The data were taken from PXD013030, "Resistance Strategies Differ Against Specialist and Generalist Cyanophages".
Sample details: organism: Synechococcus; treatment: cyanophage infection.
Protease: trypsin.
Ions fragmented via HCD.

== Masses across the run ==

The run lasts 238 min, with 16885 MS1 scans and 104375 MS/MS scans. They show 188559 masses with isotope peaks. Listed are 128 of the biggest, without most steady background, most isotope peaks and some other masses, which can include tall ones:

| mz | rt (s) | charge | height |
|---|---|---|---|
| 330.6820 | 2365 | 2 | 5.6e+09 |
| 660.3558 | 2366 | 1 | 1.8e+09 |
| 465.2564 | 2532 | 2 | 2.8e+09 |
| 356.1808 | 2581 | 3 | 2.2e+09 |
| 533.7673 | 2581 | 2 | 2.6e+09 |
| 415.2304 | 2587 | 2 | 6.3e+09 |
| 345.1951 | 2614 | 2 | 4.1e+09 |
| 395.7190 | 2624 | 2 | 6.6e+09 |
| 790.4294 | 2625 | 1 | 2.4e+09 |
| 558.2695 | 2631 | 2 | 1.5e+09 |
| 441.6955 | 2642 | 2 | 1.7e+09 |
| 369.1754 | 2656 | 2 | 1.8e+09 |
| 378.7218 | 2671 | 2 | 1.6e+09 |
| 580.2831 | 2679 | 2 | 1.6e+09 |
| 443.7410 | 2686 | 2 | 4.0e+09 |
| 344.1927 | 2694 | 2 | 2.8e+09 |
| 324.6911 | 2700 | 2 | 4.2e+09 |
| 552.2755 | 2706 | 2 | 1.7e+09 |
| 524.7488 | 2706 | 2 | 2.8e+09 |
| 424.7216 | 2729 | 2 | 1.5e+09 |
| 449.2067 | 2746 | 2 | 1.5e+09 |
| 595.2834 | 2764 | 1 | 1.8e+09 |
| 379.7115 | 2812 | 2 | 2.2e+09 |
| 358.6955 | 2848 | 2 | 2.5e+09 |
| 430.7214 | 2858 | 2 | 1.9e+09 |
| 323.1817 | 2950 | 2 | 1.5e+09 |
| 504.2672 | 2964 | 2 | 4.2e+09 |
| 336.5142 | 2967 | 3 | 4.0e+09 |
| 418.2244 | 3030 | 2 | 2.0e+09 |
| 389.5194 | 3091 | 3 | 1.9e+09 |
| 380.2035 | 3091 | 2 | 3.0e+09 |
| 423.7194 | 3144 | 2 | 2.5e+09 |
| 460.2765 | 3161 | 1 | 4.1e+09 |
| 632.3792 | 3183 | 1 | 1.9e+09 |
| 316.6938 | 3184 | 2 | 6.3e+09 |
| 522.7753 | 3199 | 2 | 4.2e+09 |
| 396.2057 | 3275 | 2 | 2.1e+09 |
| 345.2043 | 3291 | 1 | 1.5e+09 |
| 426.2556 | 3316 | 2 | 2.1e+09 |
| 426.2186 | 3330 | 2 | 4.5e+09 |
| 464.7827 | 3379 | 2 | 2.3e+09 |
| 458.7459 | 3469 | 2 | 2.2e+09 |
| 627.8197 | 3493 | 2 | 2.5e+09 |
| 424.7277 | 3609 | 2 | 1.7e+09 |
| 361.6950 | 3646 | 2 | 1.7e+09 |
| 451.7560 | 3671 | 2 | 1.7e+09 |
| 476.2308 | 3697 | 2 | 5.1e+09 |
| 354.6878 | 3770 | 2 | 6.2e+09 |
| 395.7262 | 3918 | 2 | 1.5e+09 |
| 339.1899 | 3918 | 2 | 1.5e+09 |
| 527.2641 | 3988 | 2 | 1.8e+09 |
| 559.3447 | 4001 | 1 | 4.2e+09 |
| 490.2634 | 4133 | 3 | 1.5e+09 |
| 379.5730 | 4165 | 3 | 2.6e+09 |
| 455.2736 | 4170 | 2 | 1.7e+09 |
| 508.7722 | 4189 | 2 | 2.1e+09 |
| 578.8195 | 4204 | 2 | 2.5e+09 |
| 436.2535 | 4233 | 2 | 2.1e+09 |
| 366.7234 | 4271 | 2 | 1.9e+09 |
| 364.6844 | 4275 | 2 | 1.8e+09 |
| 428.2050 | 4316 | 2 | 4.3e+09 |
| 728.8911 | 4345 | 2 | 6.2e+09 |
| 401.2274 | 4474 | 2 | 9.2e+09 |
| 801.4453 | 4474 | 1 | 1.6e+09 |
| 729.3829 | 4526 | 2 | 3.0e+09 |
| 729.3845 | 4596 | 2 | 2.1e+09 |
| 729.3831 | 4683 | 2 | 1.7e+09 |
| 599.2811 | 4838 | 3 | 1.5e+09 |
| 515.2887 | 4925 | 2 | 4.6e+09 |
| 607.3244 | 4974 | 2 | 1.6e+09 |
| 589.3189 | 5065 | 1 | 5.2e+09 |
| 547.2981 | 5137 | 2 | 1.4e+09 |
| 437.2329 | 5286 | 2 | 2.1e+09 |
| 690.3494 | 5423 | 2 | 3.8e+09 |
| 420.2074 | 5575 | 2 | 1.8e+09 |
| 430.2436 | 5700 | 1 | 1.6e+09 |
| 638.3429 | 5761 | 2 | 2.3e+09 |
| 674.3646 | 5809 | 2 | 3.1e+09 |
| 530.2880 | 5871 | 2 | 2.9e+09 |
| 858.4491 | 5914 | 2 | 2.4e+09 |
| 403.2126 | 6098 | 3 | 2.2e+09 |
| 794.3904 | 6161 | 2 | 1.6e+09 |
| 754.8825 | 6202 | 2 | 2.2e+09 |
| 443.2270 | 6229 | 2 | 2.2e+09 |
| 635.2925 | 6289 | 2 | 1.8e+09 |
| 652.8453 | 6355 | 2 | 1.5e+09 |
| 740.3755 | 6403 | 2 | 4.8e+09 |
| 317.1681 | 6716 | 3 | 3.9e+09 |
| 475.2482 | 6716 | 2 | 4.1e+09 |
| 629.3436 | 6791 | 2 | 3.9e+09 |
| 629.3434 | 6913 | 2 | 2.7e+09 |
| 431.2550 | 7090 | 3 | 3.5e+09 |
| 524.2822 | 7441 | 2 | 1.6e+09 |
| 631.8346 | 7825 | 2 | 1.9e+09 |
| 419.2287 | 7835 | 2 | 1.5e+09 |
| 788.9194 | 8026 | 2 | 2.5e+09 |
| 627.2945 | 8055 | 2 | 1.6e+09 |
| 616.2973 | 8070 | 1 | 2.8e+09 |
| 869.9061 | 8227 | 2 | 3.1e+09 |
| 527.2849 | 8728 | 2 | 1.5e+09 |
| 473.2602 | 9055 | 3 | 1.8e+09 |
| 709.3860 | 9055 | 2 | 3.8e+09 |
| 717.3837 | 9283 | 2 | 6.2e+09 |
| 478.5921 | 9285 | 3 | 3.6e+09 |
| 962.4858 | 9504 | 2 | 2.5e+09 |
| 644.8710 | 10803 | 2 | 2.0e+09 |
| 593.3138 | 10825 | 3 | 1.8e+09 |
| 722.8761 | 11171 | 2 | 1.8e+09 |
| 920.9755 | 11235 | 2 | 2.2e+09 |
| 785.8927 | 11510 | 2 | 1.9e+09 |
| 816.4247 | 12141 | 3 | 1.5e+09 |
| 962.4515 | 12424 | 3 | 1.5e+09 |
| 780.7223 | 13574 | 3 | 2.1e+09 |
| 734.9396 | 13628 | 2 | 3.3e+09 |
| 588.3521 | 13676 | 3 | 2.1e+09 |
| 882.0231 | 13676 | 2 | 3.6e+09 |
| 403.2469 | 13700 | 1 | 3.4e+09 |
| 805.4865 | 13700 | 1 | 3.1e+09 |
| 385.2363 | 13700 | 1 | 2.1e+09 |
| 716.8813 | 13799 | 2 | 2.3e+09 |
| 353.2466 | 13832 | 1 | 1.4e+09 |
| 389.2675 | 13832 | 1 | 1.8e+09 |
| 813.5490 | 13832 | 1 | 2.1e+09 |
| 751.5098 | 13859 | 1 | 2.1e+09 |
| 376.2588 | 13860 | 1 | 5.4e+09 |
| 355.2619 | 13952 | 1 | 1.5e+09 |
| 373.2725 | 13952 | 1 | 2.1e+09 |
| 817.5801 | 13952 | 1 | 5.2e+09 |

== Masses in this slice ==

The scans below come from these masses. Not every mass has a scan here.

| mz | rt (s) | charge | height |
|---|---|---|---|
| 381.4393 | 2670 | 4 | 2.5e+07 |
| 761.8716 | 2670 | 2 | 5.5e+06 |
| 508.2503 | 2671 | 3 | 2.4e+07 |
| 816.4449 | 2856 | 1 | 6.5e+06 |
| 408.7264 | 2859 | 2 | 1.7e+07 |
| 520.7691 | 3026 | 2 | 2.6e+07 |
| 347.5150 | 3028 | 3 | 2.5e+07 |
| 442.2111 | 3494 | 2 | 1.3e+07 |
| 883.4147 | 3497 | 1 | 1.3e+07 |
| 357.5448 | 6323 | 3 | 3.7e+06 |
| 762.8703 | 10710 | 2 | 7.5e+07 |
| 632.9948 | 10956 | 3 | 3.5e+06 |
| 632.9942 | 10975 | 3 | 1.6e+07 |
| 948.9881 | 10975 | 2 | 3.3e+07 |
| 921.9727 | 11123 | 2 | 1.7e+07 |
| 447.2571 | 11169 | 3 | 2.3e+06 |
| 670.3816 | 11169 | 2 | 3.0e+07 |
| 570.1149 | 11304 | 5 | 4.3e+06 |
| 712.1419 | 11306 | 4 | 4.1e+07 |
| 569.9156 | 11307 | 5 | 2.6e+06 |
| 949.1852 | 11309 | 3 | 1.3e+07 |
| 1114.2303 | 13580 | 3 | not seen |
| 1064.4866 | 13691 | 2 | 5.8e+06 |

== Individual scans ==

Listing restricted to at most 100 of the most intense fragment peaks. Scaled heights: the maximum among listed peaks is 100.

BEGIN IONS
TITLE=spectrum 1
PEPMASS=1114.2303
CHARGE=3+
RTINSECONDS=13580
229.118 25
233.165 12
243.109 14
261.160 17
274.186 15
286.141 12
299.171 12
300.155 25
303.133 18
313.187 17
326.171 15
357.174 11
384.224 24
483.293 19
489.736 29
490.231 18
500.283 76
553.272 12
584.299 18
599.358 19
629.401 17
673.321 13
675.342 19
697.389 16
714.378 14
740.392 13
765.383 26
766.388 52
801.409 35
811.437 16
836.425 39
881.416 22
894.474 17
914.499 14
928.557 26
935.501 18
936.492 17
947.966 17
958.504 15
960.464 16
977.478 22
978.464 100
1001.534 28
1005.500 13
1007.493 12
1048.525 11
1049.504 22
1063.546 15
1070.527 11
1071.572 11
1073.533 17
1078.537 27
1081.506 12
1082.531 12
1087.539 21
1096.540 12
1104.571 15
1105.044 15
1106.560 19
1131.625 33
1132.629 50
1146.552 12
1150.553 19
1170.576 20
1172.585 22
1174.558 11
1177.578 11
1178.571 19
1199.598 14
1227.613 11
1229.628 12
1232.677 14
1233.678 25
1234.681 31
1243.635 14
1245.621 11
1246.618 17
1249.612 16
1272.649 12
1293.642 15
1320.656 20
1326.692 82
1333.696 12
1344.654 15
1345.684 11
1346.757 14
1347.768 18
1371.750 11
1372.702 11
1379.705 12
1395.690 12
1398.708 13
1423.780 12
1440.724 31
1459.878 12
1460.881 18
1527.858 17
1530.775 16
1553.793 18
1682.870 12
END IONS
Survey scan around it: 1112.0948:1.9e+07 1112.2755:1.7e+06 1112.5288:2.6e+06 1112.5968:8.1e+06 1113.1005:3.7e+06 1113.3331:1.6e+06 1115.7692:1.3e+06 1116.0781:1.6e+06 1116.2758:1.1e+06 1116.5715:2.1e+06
Ion assignments:
- 274.186: y2+
- 500.283: y4+
- 599.358: y5+
- 714.378: y6+
- 801.409: y7+
- 914.499: y8+
- 1001.534: y9+
- 1229.628: y11+
- 1326.692: y12+
- 1440.724: y13+
- 1553.793: y14+
- 1682.870: y15+
- 1048.525: y19++
- 313.187: b3+
- 384.224: b4+
- 483.293: b5+
- 740.392: b7+
- 811.437: b8+
- 958.504: b9+
- 1073.533: b10+
- 1172.585: b11+
- 1243.635: b12+
- 286.141: int. DVA
- 299.171: int. QAV
- 326.171: int. PDL
- 357.174: int. VQE
Interpretation: ALQAVQEAFDVADAQVELNPDLSISDVPEVR at M+2 (strong)

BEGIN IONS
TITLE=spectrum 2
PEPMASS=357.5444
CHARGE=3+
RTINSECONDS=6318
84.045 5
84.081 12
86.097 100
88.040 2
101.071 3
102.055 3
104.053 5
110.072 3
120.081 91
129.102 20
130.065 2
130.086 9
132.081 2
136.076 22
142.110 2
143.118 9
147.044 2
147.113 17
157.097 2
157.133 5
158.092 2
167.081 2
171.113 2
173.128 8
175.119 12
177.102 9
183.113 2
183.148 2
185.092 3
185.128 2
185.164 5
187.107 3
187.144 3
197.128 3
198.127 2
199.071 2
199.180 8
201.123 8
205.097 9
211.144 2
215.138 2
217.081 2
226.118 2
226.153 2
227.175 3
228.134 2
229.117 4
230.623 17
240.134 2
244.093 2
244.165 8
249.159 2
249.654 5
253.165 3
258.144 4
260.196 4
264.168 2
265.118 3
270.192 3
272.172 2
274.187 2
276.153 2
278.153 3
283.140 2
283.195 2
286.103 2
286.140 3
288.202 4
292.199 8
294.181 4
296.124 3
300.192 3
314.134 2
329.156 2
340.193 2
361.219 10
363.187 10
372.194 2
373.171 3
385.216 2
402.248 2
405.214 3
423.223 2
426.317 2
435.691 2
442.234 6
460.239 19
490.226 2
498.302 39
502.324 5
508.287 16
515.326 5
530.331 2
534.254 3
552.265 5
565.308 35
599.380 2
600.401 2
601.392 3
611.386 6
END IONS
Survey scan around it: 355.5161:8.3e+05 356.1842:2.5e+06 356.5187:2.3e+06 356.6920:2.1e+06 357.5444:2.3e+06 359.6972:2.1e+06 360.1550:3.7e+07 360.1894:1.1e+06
Ion assignments:
- 147.113: y1+
- 276.153: y2+
- 363.187: y3+
- 460.239: y4+
- 230.623: y4++
- 270.192: b2+
- 498.302: b4+
- 249.654: b4++
- 611.386: b5+
- 129.102: y1-H2O+
- 130.086: y1-NH3+
- 258.144: y2-H2O+
- 253.165: b2-NH3+
- 296.124: int. PSE-H2O
- 314.134: int. PSE
- 385.216: int. RLD
- 84.045: imm(E-H2O)
- 84.081: imm(K-NH3)
- 86.097: imm(L/I)
- 88.040: imm(D)
- 102.055: imm(E)
Interpretation: LRLDLPSEK (very strong)

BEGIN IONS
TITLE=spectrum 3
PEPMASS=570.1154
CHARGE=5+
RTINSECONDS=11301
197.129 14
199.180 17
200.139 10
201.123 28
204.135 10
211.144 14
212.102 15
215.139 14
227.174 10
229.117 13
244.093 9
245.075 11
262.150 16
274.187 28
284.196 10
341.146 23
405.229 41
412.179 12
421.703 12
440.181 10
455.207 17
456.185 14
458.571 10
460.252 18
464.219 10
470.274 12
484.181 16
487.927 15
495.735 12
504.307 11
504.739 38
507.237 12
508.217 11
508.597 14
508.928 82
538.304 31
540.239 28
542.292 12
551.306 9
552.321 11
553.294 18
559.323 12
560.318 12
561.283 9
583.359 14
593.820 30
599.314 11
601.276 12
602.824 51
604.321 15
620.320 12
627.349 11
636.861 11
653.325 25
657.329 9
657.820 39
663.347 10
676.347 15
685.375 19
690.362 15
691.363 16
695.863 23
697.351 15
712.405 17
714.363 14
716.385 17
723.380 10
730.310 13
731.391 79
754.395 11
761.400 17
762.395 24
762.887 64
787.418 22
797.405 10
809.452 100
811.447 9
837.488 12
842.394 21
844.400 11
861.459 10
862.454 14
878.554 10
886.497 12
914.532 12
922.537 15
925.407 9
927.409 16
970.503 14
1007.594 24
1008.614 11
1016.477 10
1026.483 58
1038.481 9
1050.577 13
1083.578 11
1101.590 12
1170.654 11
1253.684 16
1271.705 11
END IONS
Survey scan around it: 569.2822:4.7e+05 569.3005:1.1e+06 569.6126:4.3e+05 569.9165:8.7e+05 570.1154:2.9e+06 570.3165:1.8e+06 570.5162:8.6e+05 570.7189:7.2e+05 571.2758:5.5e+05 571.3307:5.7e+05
Ion assignments:
- 470.274: y4+
- 583.359: y5+
- 712.405: y6+
- 809.452: y7+
- 405.229: y7++
- 922.537: y8+
- 1050.577: y9+
- 731.391: y13++
- 487.927: y13+++
- 284.196: b3+
- 878.554: b8+
- 1007.594: b9+
- 504.307: b9++
- 1170.654: b10+
- 1271.705: b11+
- 552.321: y10-H2O++
- 1253.684: b11-H2O+
- 627.349: b11-H2O++
- 341.146: int. PNE
- 540.239: int. PNEAQ
- 653.325: int. PNEAQL
- 663.347: int. PELSHV
Interpretation: GLLLRPVEEYTIPNEAQLPELSHVK at M+1 (very strong)

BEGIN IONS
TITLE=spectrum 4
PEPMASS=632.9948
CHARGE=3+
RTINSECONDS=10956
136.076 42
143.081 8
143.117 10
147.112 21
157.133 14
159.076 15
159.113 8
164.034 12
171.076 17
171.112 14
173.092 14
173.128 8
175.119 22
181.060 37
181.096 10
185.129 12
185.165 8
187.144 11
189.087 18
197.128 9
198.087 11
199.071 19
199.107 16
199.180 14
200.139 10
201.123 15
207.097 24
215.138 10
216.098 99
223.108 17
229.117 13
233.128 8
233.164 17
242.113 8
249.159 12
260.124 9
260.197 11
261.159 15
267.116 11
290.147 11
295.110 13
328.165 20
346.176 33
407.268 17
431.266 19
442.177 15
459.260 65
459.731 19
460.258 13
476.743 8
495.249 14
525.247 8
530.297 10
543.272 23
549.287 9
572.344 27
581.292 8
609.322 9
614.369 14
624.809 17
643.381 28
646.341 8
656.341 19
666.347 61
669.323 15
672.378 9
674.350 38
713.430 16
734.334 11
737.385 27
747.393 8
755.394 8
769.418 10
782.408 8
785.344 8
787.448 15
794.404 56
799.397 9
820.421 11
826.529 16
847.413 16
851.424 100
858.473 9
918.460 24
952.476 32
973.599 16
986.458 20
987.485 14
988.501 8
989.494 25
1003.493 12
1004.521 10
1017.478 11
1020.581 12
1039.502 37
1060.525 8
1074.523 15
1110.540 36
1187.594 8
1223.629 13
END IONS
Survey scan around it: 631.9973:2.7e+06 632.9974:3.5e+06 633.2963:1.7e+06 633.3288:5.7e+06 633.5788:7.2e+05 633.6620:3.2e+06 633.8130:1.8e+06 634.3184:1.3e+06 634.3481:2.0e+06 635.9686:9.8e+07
Ion assignments:
- 147.112: y1+
- 260.197: y2+
- 407.268: y3+
- 609.322: y5+
- 666.347: y6+
- 737.385: y7+
- 794.404: y8+
- 851.424: y9+
- 952.476: y10+
- 476.743: y10++
- 1039.502: y11+
- 1110.540: y12+
- 1223.629: y13+
- 216.098: b2+
- 674.350: b6+
- 787.448: b7+
- 858.473: b8+
- 198.087: b2-H2O+
- 199.071: b2-NH3+
- 656.341: b6-H2O+
- 769.418: b7-H2O+
- 242.113: int. AST-H2O
- 260.124: int. AST
- 328.165: int. PTF-H2O
- 346.176: int. PTF
- 459.260: int. PTFL
- 572.344: int. PTFLI
- 643.381: int. PTFLIA
Interpretation: SQPTFLIASTGGAGSDFLK (very strong)

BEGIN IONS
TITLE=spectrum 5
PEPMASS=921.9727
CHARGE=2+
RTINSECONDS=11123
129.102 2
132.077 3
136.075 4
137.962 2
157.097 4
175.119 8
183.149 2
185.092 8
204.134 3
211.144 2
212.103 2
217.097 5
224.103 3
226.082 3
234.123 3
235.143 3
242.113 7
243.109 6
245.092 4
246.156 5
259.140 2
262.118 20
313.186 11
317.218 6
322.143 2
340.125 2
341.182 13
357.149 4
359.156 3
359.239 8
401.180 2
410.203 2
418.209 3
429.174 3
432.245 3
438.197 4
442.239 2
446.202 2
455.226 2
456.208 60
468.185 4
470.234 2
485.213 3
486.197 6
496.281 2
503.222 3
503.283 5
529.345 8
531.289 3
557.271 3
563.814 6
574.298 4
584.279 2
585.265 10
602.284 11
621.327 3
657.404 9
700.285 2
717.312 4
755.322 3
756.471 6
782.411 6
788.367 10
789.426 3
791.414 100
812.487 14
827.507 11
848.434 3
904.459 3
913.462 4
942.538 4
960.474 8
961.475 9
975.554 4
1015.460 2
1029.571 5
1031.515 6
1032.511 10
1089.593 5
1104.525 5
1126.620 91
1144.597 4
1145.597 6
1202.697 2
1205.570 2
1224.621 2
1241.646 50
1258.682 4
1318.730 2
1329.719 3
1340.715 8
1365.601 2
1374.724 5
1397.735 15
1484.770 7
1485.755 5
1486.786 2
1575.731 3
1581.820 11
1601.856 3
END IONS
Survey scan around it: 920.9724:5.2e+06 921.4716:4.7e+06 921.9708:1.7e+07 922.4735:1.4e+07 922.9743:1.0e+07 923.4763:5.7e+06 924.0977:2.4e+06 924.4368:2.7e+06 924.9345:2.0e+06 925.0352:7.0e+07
Ion assignments:
- 175.119: y1+
- 246.156: y2+
- 359.239: y3+
- 529.345: y5+
- 657.404: y6+
- 756.471: y7+
- 827.507: y8+
- 942.538: y9+
- 1029.571: y10+
- 1126.620: y11+
- 563.814: y11++
- 1241.646: y12+
- 621.327: y12++
- 1340.715: y13+
- 1397.735: y14+
- 1484.770: y15+
- 1581.820: y16+
- 791.414: y16++
- 848.434: y17++
- 262.118: b2+
- 446.202: b4+
- 503.222: b5+
- 717.312: b7+
- 1224.621: y12-NH3+
- 782.411: y16-H2O++
- 245.092: b2-NH3+
- 429.174: b4-NH3+
- 485.213: b5-H2O+
- 486.197: b5-NH3+
- 584.279: b6-H2O+
- 585.265: b6-NH3+
- 234.123: a2+
- 418.209: a4+
- 913.462: p-NH3++
- 129.102: int. GV-CO
- 157.097: int. GV
- 185.092: int. PS
- 212.103: int. NP
- 224.103: int. PSG-H2O
- 242.113: int. PSG
- 341.182: int. PSGV
- 359.156: int. SGVD
- 456.208: int. PSGVD
Interpretation: FNPSGVDPSDAVQGLLAR (very strong)
Probably mixed in: YVSYALLAGDASVLQDR [z=2] - y4+ 531.289, y9+ 960.474, y10+ 1031.515, y11+ 1144.597

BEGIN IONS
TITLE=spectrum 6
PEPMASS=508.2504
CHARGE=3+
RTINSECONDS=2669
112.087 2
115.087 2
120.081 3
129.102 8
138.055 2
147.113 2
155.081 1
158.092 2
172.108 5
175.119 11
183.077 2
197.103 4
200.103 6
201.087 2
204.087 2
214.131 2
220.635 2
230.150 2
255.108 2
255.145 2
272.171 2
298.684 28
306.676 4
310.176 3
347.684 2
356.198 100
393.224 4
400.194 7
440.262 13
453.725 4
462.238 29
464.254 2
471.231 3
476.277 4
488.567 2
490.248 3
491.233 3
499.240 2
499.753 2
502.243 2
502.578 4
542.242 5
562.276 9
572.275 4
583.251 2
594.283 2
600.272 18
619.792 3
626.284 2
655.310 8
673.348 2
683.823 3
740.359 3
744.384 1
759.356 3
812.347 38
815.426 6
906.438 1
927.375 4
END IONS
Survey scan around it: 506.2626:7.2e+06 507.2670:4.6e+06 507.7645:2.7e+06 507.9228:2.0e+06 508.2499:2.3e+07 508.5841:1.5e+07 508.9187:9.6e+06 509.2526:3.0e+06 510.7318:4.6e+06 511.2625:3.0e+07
Ion assignments:
- 175.119: y1+
- 272.171: y2+
- 172.108: y3++
- 440.262: y4+
- 220.635: y4++
- 298.684: y5++
- 356.198: y6++
- 462.238: y8++
- 562.276: y10++
- 619.792: y11++
- 655.310: y12++
- 214.131: b2+
- 400.194: b4+
- 471.231: b5+
- 600.272: b6+
- 812.347: b8+
- 927.375: b9+
- 542.242: b10++
- 626.284: b12++
- 158.092: y1-NH3+
- 255.145: y2-NH3+
- 347.684: y6-NH3++
- 906.438: y8-NH3+
- 453.725: y8-NH3++
- 197.103: b2-NH3+
- 583.251: b6-NH3+
- 572.275: a6+
- 502.243: p-H2O+++
- 502.578: p-NH3+++
- 183.077: int. AE-H2O
- 201.087: int. AE
- 112.087: imm(R-NH3)
Interpretation: GRADAEPDDRPAPR (very strong)

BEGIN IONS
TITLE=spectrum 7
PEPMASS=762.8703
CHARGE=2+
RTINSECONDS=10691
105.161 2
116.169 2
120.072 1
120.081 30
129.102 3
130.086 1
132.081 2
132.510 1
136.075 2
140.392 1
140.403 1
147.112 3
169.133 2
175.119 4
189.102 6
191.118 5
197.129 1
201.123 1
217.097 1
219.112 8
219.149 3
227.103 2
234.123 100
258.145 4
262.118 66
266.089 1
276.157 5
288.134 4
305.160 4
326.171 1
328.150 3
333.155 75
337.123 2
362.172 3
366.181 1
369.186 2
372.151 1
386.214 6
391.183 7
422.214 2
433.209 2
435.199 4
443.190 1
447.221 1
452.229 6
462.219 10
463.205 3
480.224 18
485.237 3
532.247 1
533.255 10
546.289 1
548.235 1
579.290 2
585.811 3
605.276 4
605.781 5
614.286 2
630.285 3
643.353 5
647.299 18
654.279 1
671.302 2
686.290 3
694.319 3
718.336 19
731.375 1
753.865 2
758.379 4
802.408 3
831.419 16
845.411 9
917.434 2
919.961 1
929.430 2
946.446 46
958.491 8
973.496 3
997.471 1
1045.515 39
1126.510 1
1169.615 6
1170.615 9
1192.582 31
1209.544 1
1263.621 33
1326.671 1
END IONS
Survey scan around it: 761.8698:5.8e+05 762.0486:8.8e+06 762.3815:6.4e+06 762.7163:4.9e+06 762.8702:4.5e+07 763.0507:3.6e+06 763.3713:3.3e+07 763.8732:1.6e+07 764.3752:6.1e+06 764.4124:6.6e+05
Ion assignments:
- 147.112: y1+
- 276.157: y2+
- 391.183: y3+
- 462.219: y4+
- 533.255: y5+
- 647.299: y6+
- 718.336: y7+
- 831.419: y8+
- 946.446: y9+
- 1045.515: y10+
- 1192.582: y11+
- 1263.621: y12+
- 262.118: b2+
- 333.155: b3+
- 480.224: b4+
- 579.290: b5+
- 694.319: b6+
- 129.102: y1-H2O+
- 130.086: y1-NH3+
- 258.145: y2-H2O+
- 234.123: a2+
- 305.160: a3+
- 452.229: a4+
- 753.865: p-H2O++
- 191.118: int. FA-CO
- 219.112: int. FA
- 362.172: int. FVD
- 366.181: int. FAF
- 372.151: int. NAAD
- 433.209: int. AFVD
- 120.081: imm(F)
Interpretation: (+57.02)-GFAFVDLANAADEK (moderate)

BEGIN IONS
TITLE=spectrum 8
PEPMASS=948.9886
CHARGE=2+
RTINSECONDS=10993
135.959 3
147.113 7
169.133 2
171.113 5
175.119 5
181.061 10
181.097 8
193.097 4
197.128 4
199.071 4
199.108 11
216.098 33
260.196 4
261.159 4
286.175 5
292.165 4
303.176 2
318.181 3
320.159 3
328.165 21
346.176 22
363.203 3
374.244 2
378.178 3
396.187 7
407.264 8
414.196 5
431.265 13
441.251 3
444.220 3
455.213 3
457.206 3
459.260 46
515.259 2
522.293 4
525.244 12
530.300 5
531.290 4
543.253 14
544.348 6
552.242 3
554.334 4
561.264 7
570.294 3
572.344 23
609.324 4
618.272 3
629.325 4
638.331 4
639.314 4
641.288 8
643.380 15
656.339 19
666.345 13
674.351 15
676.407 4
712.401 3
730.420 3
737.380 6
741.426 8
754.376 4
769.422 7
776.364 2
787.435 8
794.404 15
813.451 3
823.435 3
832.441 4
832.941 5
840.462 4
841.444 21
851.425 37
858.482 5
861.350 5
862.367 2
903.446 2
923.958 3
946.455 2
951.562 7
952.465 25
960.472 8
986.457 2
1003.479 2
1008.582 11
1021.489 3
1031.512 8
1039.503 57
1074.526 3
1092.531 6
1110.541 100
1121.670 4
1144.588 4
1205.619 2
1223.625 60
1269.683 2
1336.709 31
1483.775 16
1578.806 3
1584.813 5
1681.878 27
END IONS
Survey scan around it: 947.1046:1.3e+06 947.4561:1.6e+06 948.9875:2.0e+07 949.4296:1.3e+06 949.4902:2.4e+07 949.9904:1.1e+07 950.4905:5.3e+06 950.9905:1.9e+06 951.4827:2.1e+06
Same neutral mass as scan 4, at another charge. The peaks in common include that scan's y6+, y7+, y8+, y9+, y10+, y11+, y12+ and y13+.
Ion assignments:
- 147.113: y1+
- 260.196: y2+
- 407.264: y3+
- 522.293: y4+
- 609.324: y5+
- 666.345: y6+
- 737.380: y7+
- 794.404: y8+
- 851.425: y9+
- 952.465: y10+
- 1039.503: y11+
- 1110.541: y12+
- 1223.625: y13+
- 1336.709: y14+
- 1483.775: y15+
- 1584.813: y16+
- 1681.878: y17+
- 841.444: y17++
- 216.098: b2+
- 414.196: b4+
- 561.264: b5+
- 674.351: b6+
- 787.435: b7+
- 1021.489: y11-H2O+
- 1092.531: y12-H2O+
- 1205.619: y13-H2O+
- 832.441: y17-H2O++
- 199.071: b2-NH3+
- 396.187: b4-H2O+
- 543.253: b5-H2O+
- 656.339: b6-H2O+
- 769.422: b7-H2O+
- 840.462: b8-H2O+
- 171.113: int. PT-CO
- 181.097: int. PT-H2O
- 199.108: int. PT
- 261.159: int. FL
- 328.165: int. PTF-H2O
- 346.176: int. PTF
- 374.244: int. FLI
- 459.260: int. PTFL
- 572.344: int. PTFLI
- 643.380: int. PTFLIA
- 832.941: y17-H2O++ isotope
Interpretation: SQPTFLIASTGGAGSDFLK (very strong)
Probably mixed in: VSEIEAM(+15.99)LGPLPLEVQR [z=2] - y1+ 175.119, y2+ 303.176, y4+ 531.290, y6+ 741.426, b9+ 946.455, y8+ 951.562, y9+ 1008.582, y10+ 1121.670

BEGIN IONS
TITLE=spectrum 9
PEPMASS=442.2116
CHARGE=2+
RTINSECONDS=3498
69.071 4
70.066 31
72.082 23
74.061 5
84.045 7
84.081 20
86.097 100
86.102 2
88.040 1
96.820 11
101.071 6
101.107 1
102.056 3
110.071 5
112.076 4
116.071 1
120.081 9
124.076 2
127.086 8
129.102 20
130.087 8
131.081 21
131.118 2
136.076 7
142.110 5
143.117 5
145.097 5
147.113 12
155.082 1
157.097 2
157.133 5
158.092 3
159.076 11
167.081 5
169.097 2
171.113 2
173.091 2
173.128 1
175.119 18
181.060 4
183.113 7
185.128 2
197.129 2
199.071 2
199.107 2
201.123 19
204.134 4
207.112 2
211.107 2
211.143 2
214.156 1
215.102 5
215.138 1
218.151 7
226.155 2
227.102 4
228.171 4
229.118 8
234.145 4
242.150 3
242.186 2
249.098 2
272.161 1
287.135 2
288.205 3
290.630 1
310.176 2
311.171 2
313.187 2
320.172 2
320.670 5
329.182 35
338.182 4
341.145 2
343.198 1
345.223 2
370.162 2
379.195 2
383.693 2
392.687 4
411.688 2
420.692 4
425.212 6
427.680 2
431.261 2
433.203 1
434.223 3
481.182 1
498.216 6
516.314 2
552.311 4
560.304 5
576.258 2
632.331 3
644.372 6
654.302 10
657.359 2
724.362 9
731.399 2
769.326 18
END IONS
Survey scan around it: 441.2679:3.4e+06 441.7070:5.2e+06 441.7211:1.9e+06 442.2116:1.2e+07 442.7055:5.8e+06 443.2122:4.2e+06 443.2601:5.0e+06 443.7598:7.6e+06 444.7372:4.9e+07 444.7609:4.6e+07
Ion assignments:
- 147.113: y1+
- 218.151: y2+
- 431.261: y4+
- 560.304: y5+
- 657.359: y6+
- 329.182: y6++
- 129.102: y1-H2O+
- 130.087: y1-NH3+
- 201.123: y2-NH3+
- 320.670: y6-NH3++
- 84.045: a1+
- 199.071: a2+
- 433.203: p-H2O++
- 341.145: int. PEN
- 70.066: imm(P)
- 72.082: imm(V)
- 84.081: imm(K-NH3)
- 88.040: imm(D)
- 101.071: imm(Q)
- 101.107: imm(K)
- 102.056: imm(E)
Interpretation: (-17.03)-QDPENVAK (very strong)

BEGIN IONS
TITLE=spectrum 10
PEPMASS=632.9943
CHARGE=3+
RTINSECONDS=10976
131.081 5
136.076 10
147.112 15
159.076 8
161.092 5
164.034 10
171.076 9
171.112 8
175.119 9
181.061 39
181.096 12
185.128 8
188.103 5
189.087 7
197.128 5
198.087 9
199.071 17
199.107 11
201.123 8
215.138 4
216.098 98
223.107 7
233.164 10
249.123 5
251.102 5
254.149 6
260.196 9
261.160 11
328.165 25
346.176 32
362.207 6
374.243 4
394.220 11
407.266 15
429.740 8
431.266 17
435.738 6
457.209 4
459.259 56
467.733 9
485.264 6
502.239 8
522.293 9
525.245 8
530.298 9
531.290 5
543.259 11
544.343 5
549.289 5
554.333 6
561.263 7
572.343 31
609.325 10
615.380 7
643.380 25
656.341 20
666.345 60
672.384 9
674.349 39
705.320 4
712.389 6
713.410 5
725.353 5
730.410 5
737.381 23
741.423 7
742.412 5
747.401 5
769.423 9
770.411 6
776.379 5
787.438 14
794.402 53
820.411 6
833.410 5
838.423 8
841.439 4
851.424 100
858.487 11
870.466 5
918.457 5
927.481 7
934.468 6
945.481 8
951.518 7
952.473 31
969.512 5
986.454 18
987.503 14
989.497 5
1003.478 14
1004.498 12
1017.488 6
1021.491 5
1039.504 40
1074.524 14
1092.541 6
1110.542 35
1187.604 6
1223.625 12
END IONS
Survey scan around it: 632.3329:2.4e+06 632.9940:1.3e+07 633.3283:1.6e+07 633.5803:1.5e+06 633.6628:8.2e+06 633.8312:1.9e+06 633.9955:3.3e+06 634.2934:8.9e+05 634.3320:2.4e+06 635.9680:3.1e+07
Same precursor as scan 4 and at about the same time. Recurring here: that scan's y6+, y7+, y8+, y9+, y10+, y11+, y12+ and y13+.
Ion assignments:
- 147.112: y1+
- 260.196: y2+
- 407.266: y3+
- 522.293: y4+
- 609.325: y5+
- 666.345: y6+
- 737.381: y7+
- 794.402: y8+
- 851.424: y9+
- 952.473: y10+
- 1039.504: y11+
- 1110.542: y12+
- 1223.625: y13+
- 841.439: y17++
- 216.098: b2+
- 561.263: b5+
- 674.349: b6+
- 787.438: b7+
- 833.410: y9-H2O+
- 934.468: y10-H2O+
- 467.733: y10-H2O++
- 1021.491: y11-H2O+
- 198.087: b2-H2O+
- 199.071: b2-NH3+
- 543.259: b5-H2O+
- 656.341: b6-H2O+
- 769.423: b7-H2O+
- 770.411: b7-NH3+
- 188.103: a2+
- 131.081: int. AS-CO
- 159.076: int. AS
- 161.092: int. ST-CO
- 171.076: int. ST-H2O
- 171.112: int. PT-CO
- 181.096: int. PT-H2O
- 185.128: int. IA
- 189.087: int. ST
- 199.107: int. PT
- 233.164: int. FL-CO
- 249.123: int. TF
- 261.160: int. FL
- 328.165: int. PTF-H2O
- 346.176: int. PTF
- 362.207: int. TFL
- 374.243: int. FLI
- 459.259: int. PTFL
- 572.343: int. PTFLI
- 643.380: int. PTFLIA
Interpretation: SQPTFLIASTGGAGSDFLK (very strong)

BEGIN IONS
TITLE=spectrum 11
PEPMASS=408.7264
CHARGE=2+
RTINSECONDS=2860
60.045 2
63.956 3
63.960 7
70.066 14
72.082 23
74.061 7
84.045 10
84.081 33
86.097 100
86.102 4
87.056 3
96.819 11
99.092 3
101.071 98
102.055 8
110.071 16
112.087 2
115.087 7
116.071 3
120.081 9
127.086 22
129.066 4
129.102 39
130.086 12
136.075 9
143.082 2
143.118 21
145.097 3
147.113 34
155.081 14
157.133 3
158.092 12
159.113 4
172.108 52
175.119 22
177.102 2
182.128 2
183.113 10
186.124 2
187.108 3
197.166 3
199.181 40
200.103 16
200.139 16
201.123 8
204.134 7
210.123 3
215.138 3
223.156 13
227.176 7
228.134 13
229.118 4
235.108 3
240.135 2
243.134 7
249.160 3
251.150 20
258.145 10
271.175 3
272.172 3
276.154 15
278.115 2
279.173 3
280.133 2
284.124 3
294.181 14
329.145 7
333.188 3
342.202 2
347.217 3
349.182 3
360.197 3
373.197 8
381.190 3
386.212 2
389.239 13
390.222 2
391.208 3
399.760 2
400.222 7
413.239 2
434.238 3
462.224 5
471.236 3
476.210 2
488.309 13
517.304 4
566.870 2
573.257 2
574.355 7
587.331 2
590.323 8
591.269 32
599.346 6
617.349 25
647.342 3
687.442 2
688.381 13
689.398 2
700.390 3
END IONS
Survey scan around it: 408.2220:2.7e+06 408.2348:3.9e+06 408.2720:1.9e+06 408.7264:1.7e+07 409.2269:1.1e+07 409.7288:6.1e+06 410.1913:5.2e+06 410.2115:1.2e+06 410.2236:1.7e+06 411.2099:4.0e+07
Ion assignments:
- 147.113: y1+
- 276.154: y2+
- 389.239: y3+
- 488.309: y4+
- 617.349: y5+
- 688.381: y6+
- 129.066: b1+
- 200.103: b2+
- 329.145: b3+
- 129.102: y1-H2O+
- 130.086: y1-NH3+
- 258.145: y2-H2O+
- 101.071: a1+
- 172.108: a2+
- 201.123: int. EV-CO
- 215.138: int. LE-CO
- 229.118: int. EV
- 243.134: int. LE
- 342.202: int. EVL
- 413.239: int. AEVL
- 72.082: imm(V)
- 84.045: imm(E-H2O)
- 84.081: imm(K-NH3)
- 86.097: imm(L/I)
- 102.055: imm(E)
Interpretation: (+57.02)-AAEVLEK (strong)

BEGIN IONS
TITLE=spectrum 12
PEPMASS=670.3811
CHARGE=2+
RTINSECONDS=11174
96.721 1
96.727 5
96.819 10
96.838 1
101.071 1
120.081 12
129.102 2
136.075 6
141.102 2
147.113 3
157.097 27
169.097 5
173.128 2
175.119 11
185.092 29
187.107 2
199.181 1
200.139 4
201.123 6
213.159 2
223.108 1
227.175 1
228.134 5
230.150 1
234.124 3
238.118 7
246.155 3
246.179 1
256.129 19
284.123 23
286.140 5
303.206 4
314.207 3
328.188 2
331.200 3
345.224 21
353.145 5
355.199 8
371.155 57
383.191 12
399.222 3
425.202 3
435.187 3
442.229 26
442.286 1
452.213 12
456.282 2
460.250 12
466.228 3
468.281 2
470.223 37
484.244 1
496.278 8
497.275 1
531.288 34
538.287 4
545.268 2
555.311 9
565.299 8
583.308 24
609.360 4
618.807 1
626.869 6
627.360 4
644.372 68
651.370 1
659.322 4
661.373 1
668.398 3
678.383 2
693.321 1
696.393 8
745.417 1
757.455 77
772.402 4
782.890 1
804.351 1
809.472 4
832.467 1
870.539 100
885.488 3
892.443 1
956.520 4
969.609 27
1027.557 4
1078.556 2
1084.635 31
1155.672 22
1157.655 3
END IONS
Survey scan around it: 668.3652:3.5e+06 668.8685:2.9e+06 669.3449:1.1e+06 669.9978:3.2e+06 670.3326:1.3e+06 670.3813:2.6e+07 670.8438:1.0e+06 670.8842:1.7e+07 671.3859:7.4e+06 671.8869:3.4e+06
Ion assignments:
- 175.119: y1+
- 246.155: y2+
- 345.224: y3+
- 460.250: y4+
- 531.288: y5+
- 644.372: y6+
- 757.455: y7+
- 870.539: y8+
- 969.609: y9+
- 1084.635: y10+
- 1155.672: y11+
- 626.869: y12++
- 185.092: b2+
- 256.129: b3+
- 371.155: b4+
- 470.223: b5+
- 583.308: b6+
- 696.393: b7+
- 809.472: b8+
- 238.118: b3-H2O+
- 353.145: b4-H2O+
- 452.213: b5-H2O+
- 565.299: b6-H2O+
- 678.383: b7-H2O+
- 157.097: a2+
- 228.134: a3+
- 442.229: a5+
- 555.311: a6+
- 668.398: a7+
- 661.373: p-H2O++
- 141.102: int. PA-CO
- 169.097: int. PA
- 199.181: int. LI-CO
- 213.159: int. VL
- 227.175: int. LI
- 284.123: int. PAD
- 286.140: int. ADV
- 328.188: int. DVL
- 383.191: int. PADV
- 399.222: int. ADVL
- 496.278: int. PADVL
- 609.360: int. PADVLI
Interpretation: SPADVLILADVAR (very strong)

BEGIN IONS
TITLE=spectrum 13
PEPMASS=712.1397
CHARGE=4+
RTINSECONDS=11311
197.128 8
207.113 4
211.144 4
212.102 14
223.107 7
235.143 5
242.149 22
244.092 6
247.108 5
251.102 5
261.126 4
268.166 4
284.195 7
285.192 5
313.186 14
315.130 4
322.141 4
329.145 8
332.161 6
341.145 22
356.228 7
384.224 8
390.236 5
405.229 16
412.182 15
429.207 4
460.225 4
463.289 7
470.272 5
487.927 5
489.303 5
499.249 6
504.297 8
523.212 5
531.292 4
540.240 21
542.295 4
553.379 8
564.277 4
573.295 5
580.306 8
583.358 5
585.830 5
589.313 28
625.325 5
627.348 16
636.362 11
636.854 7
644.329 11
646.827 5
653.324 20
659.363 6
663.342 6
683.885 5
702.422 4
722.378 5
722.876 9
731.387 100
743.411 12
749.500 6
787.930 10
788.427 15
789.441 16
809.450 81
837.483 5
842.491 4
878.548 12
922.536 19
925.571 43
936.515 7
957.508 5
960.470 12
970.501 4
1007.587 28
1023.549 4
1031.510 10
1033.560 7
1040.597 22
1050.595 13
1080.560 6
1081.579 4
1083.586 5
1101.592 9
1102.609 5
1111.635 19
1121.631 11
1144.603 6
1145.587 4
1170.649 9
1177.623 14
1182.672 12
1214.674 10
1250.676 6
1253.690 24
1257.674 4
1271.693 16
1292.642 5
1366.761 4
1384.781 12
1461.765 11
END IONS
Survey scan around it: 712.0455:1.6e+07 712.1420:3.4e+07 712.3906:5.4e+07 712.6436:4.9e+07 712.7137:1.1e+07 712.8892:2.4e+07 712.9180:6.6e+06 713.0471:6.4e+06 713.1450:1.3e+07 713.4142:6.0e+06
Ion assignments:
- 470.272: y4+
- 583.358: y5+
- 809.450: y7+
- 405.229: y7++
- 922.536: y8+
- 1050.595: y9+
- 1121.631: y10+
- 1250.676: y11+
- 1461.765: y13+
- 731.387: y13++
- 487.927: y13+++
- 787.930: y14++
- 284.195: b3+
- 553.379: b5+
- 749.500: b7+
- 878.548: b8+
- 1007.587: b9+
- 504.297: b9++
- 1170.649: b10+
- 585.830: b10++
- 1271.693: b11+
- 1384.781: b12+
- 1033.560: y9-NH3+
- 722.378: y13-H2O++
- 722.876: y13-NH3++
- 1253.690: b11-H2O+
- 627.348: b11-H2O++
- 1366.761: b12-H2O+
- 683.885: b12-H2O++
- 789.441: b14-H2O++
- 197.128: int. PV
- 211.144: int. IP
- 212.102: int. PN
- 244.092: int. NE
- 315.130: int. NEA
- 329.145: int. EAQ
- 341.145: int. PNE
- 412.182: int. PNEA
- 540.240: int. PNEAQ
- 564.277: int. PELSH
- 653.324: int. PNEAQL
- 663.342: int. PELSHV
- 788.427: y14++ isotope
Interpretation: GLLLRPVEEYTIPNEAQLPELSHVK (very strong)
Probably mixed in: GLAAADPAIAALIEK [z=2] - b3+ 242.149, b4+ 313.186, b5+ 384.224, b6+ 499.249, y9+ 925.571, y10+ 1040.597, y11+ 1111.635, y12+ 1182.672

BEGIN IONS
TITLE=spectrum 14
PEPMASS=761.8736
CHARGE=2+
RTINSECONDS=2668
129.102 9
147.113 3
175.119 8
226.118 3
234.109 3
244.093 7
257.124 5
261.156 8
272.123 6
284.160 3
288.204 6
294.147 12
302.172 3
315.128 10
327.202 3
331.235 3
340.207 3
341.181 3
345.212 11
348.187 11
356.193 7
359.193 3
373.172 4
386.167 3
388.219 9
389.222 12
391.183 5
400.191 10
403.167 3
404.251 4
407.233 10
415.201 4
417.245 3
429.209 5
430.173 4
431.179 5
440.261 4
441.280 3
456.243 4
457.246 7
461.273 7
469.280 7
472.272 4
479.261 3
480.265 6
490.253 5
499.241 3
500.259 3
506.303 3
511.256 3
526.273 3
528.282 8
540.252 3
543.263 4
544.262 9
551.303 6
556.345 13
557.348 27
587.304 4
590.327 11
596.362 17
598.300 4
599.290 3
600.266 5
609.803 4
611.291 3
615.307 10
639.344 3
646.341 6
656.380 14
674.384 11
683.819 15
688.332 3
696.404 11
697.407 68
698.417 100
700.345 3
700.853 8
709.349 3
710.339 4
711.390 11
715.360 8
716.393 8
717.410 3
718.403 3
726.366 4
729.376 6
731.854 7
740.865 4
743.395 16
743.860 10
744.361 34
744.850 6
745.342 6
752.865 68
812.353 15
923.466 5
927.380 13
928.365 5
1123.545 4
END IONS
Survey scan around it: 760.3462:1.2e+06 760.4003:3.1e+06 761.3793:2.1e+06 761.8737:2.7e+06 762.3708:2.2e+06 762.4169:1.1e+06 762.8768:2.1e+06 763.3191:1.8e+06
The same neutral mass as scan 6, at another charge and at about the same time. Shared peaks include that scan's b4+, b6+, b8+, b9+, y1+ and y4+.
Ion assignments:
- 175.119: y1+
- 440.261: y4+
- 596.362: y5+
- 711.390: y6+
- 923.466: y8+
- 1123.545: y10+
- 400.191: b4+
- 600.266: b6+
- 812.353: b8+
- 927.380: b9+
- 752.865: p-H2O++
Interpretation: GRADAEPDDRPAPR (strong)

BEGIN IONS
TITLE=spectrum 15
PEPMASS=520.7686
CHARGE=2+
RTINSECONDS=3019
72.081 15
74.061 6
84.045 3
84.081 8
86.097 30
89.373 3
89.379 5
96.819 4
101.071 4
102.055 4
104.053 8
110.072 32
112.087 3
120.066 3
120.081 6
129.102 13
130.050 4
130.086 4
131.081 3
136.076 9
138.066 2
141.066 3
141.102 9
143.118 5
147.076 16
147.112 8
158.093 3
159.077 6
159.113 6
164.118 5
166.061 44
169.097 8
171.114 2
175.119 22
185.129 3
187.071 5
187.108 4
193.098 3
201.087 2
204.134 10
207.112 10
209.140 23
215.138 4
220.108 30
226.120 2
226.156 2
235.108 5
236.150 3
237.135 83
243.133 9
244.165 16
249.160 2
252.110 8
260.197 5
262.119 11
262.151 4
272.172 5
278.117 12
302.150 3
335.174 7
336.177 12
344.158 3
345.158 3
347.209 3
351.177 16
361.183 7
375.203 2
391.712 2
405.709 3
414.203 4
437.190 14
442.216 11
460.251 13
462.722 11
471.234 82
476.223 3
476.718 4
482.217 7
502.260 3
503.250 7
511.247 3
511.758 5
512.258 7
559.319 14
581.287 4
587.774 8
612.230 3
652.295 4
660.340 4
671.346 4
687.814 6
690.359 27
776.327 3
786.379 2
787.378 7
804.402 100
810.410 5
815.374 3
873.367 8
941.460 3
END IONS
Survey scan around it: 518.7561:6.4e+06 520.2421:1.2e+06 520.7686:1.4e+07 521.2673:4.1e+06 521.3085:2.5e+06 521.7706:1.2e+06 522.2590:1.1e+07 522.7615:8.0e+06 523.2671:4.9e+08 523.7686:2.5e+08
Ion assignments:
- 175.119: y1+
- 361.183: y3+
- 460.251: y4+
- 559.319: y5+
- 690.359: y6+
- 804.402: y7+
- 941.460: y8+
- 471.234: y8++
- 237.135: b2+
- 351.177: b3+
- 482.217: b4+
- 581.287: b5+
- 158.093: y1-NH3+
- 344.158: y3-NH3+
- 787.378: y7-NH3+
- 462.722: y8-NH3++
- 209.140: a2+
- 511.758: p-H2O++
- 512.258: p-NH3++
- 159.077: int. GE-CO
- 187.071: int. GE
- 252.110: int. HN
- 345.158: int. NMV
- 72.081: imm(V)
- 84.045: imm(E-H2O)
- 102.055: imm(E)
- 104.053: imm(M)
- 110.072: imm(H)
- 112.087: imm(R-NH3)
Interpretation: VHNMVVGER (very strong)

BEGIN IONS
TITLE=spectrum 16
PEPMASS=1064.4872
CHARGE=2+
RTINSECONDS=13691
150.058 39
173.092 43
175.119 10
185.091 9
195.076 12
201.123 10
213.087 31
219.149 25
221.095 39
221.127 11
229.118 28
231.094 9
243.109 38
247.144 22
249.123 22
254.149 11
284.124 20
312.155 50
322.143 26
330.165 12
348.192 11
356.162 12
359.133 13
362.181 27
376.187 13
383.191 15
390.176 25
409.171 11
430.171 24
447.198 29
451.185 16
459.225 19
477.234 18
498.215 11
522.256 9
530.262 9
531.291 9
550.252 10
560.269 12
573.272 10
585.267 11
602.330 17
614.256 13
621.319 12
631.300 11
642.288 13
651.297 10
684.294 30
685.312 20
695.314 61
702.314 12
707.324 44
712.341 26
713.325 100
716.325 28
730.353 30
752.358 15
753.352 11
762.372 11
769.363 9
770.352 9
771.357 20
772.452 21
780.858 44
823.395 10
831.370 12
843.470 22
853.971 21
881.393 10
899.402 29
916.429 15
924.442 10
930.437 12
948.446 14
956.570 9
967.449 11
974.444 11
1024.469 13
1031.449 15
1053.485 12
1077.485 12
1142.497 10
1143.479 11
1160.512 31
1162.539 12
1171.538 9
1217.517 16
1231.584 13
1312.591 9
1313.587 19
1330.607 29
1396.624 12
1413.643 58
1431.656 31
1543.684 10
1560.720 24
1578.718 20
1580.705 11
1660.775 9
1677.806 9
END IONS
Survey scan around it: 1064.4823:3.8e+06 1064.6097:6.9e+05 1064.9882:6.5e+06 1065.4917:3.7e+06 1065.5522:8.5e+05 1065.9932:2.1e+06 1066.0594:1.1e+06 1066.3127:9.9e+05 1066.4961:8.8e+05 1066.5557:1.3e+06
Ion assignments:
- 150.058: y1+
- 221.095: y2+
- 322.143: y3+
- 451.185: y4+
- 550.252: y5+
- 243.109: b3+
- 390.176: b4+
- 447.198: b5+
- 730.353: b8+
- 916.429: b9+
- 1031.449: b10+
- 1217.517: b12+
- 1330.607: b13+
- 1431.656: b14+
- 1578.718: b15+
- 430.171: b5-NH3+
- 614.256: b7-NH3+
- 712.341: b8-H2O+
- 713.325: b8-NH3+
- 899.402: b9-NH3+
- 1142.497: b11-H2O+
- 1143.479: b11-NH3+
- 1312.591: b13-H2O+
- 1313.587: b13-NH3+
- 1413.643: b14-H2O+
- 1560.720: b15-H2O+
- 1660.775: b16-NH3+
- 362.181: a4+
- 312.155: int. VET-H2O
- 330.165: int. VET
- 348.192: int. TFV
- 376.187: int. FVE
- 477.234: int. TFVE
- 585.267: int. PSVWD
Interpretation: AGNFGPSVWDEGLTFVETAM (very strong)

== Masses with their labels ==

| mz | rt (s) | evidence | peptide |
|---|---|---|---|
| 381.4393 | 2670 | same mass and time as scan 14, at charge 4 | GRADAEPDDRPAPR |
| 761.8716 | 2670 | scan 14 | GRADAEPDDRPAPR |
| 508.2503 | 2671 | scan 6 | GRADAEPDDRPAPR |
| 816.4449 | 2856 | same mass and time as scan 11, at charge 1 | (+57.02)-AAEVLEK |
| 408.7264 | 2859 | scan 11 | (+57.02)-AAEVLEK |
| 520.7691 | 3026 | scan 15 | VHNMVVGER |
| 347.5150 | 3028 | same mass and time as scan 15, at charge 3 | VHNMVVGER |
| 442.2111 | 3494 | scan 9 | (-17.03)-QDPENVAK |
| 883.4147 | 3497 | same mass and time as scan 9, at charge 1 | (-17.03)-QDPENVAK |
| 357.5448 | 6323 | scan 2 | LRLDLPSEK |
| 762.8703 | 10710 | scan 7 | (+57.02)-GFAFVDLANAADEK (uncertain) |
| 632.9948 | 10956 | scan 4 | SQPTFLIASTGGAGSDFLK |
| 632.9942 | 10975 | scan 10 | SQPTFLIASTGGAGSDFLK |
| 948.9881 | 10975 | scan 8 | SQPTFLIASTGGAGSDFLK |
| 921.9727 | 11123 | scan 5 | FNPSGVDPSDAVQGLLAR |
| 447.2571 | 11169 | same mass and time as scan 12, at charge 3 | SPADVLILADVAR |
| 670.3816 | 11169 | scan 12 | SPADVLILADVAR |
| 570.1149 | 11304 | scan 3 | GLLLRPVEEYTIPNEAQLPELSHVK at M+1 |
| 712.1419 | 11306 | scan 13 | GLLLRPVEEYTIPNEAQLPELSHVK |
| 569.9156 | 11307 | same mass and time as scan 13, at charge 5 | GLLLRPVEEYTIPNEAQLPELSHVK |
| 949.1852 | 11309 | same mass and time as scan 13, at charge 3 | GLLLRPVEEYTIPNEAQLPELSHVK |
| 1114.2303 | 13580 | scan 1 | ALQAVQEAFDVADAQVELNPDLSISDVPEVR at M+2 |
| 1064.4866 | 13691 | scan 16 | AGNFGPSVWDEGLTFVETAM |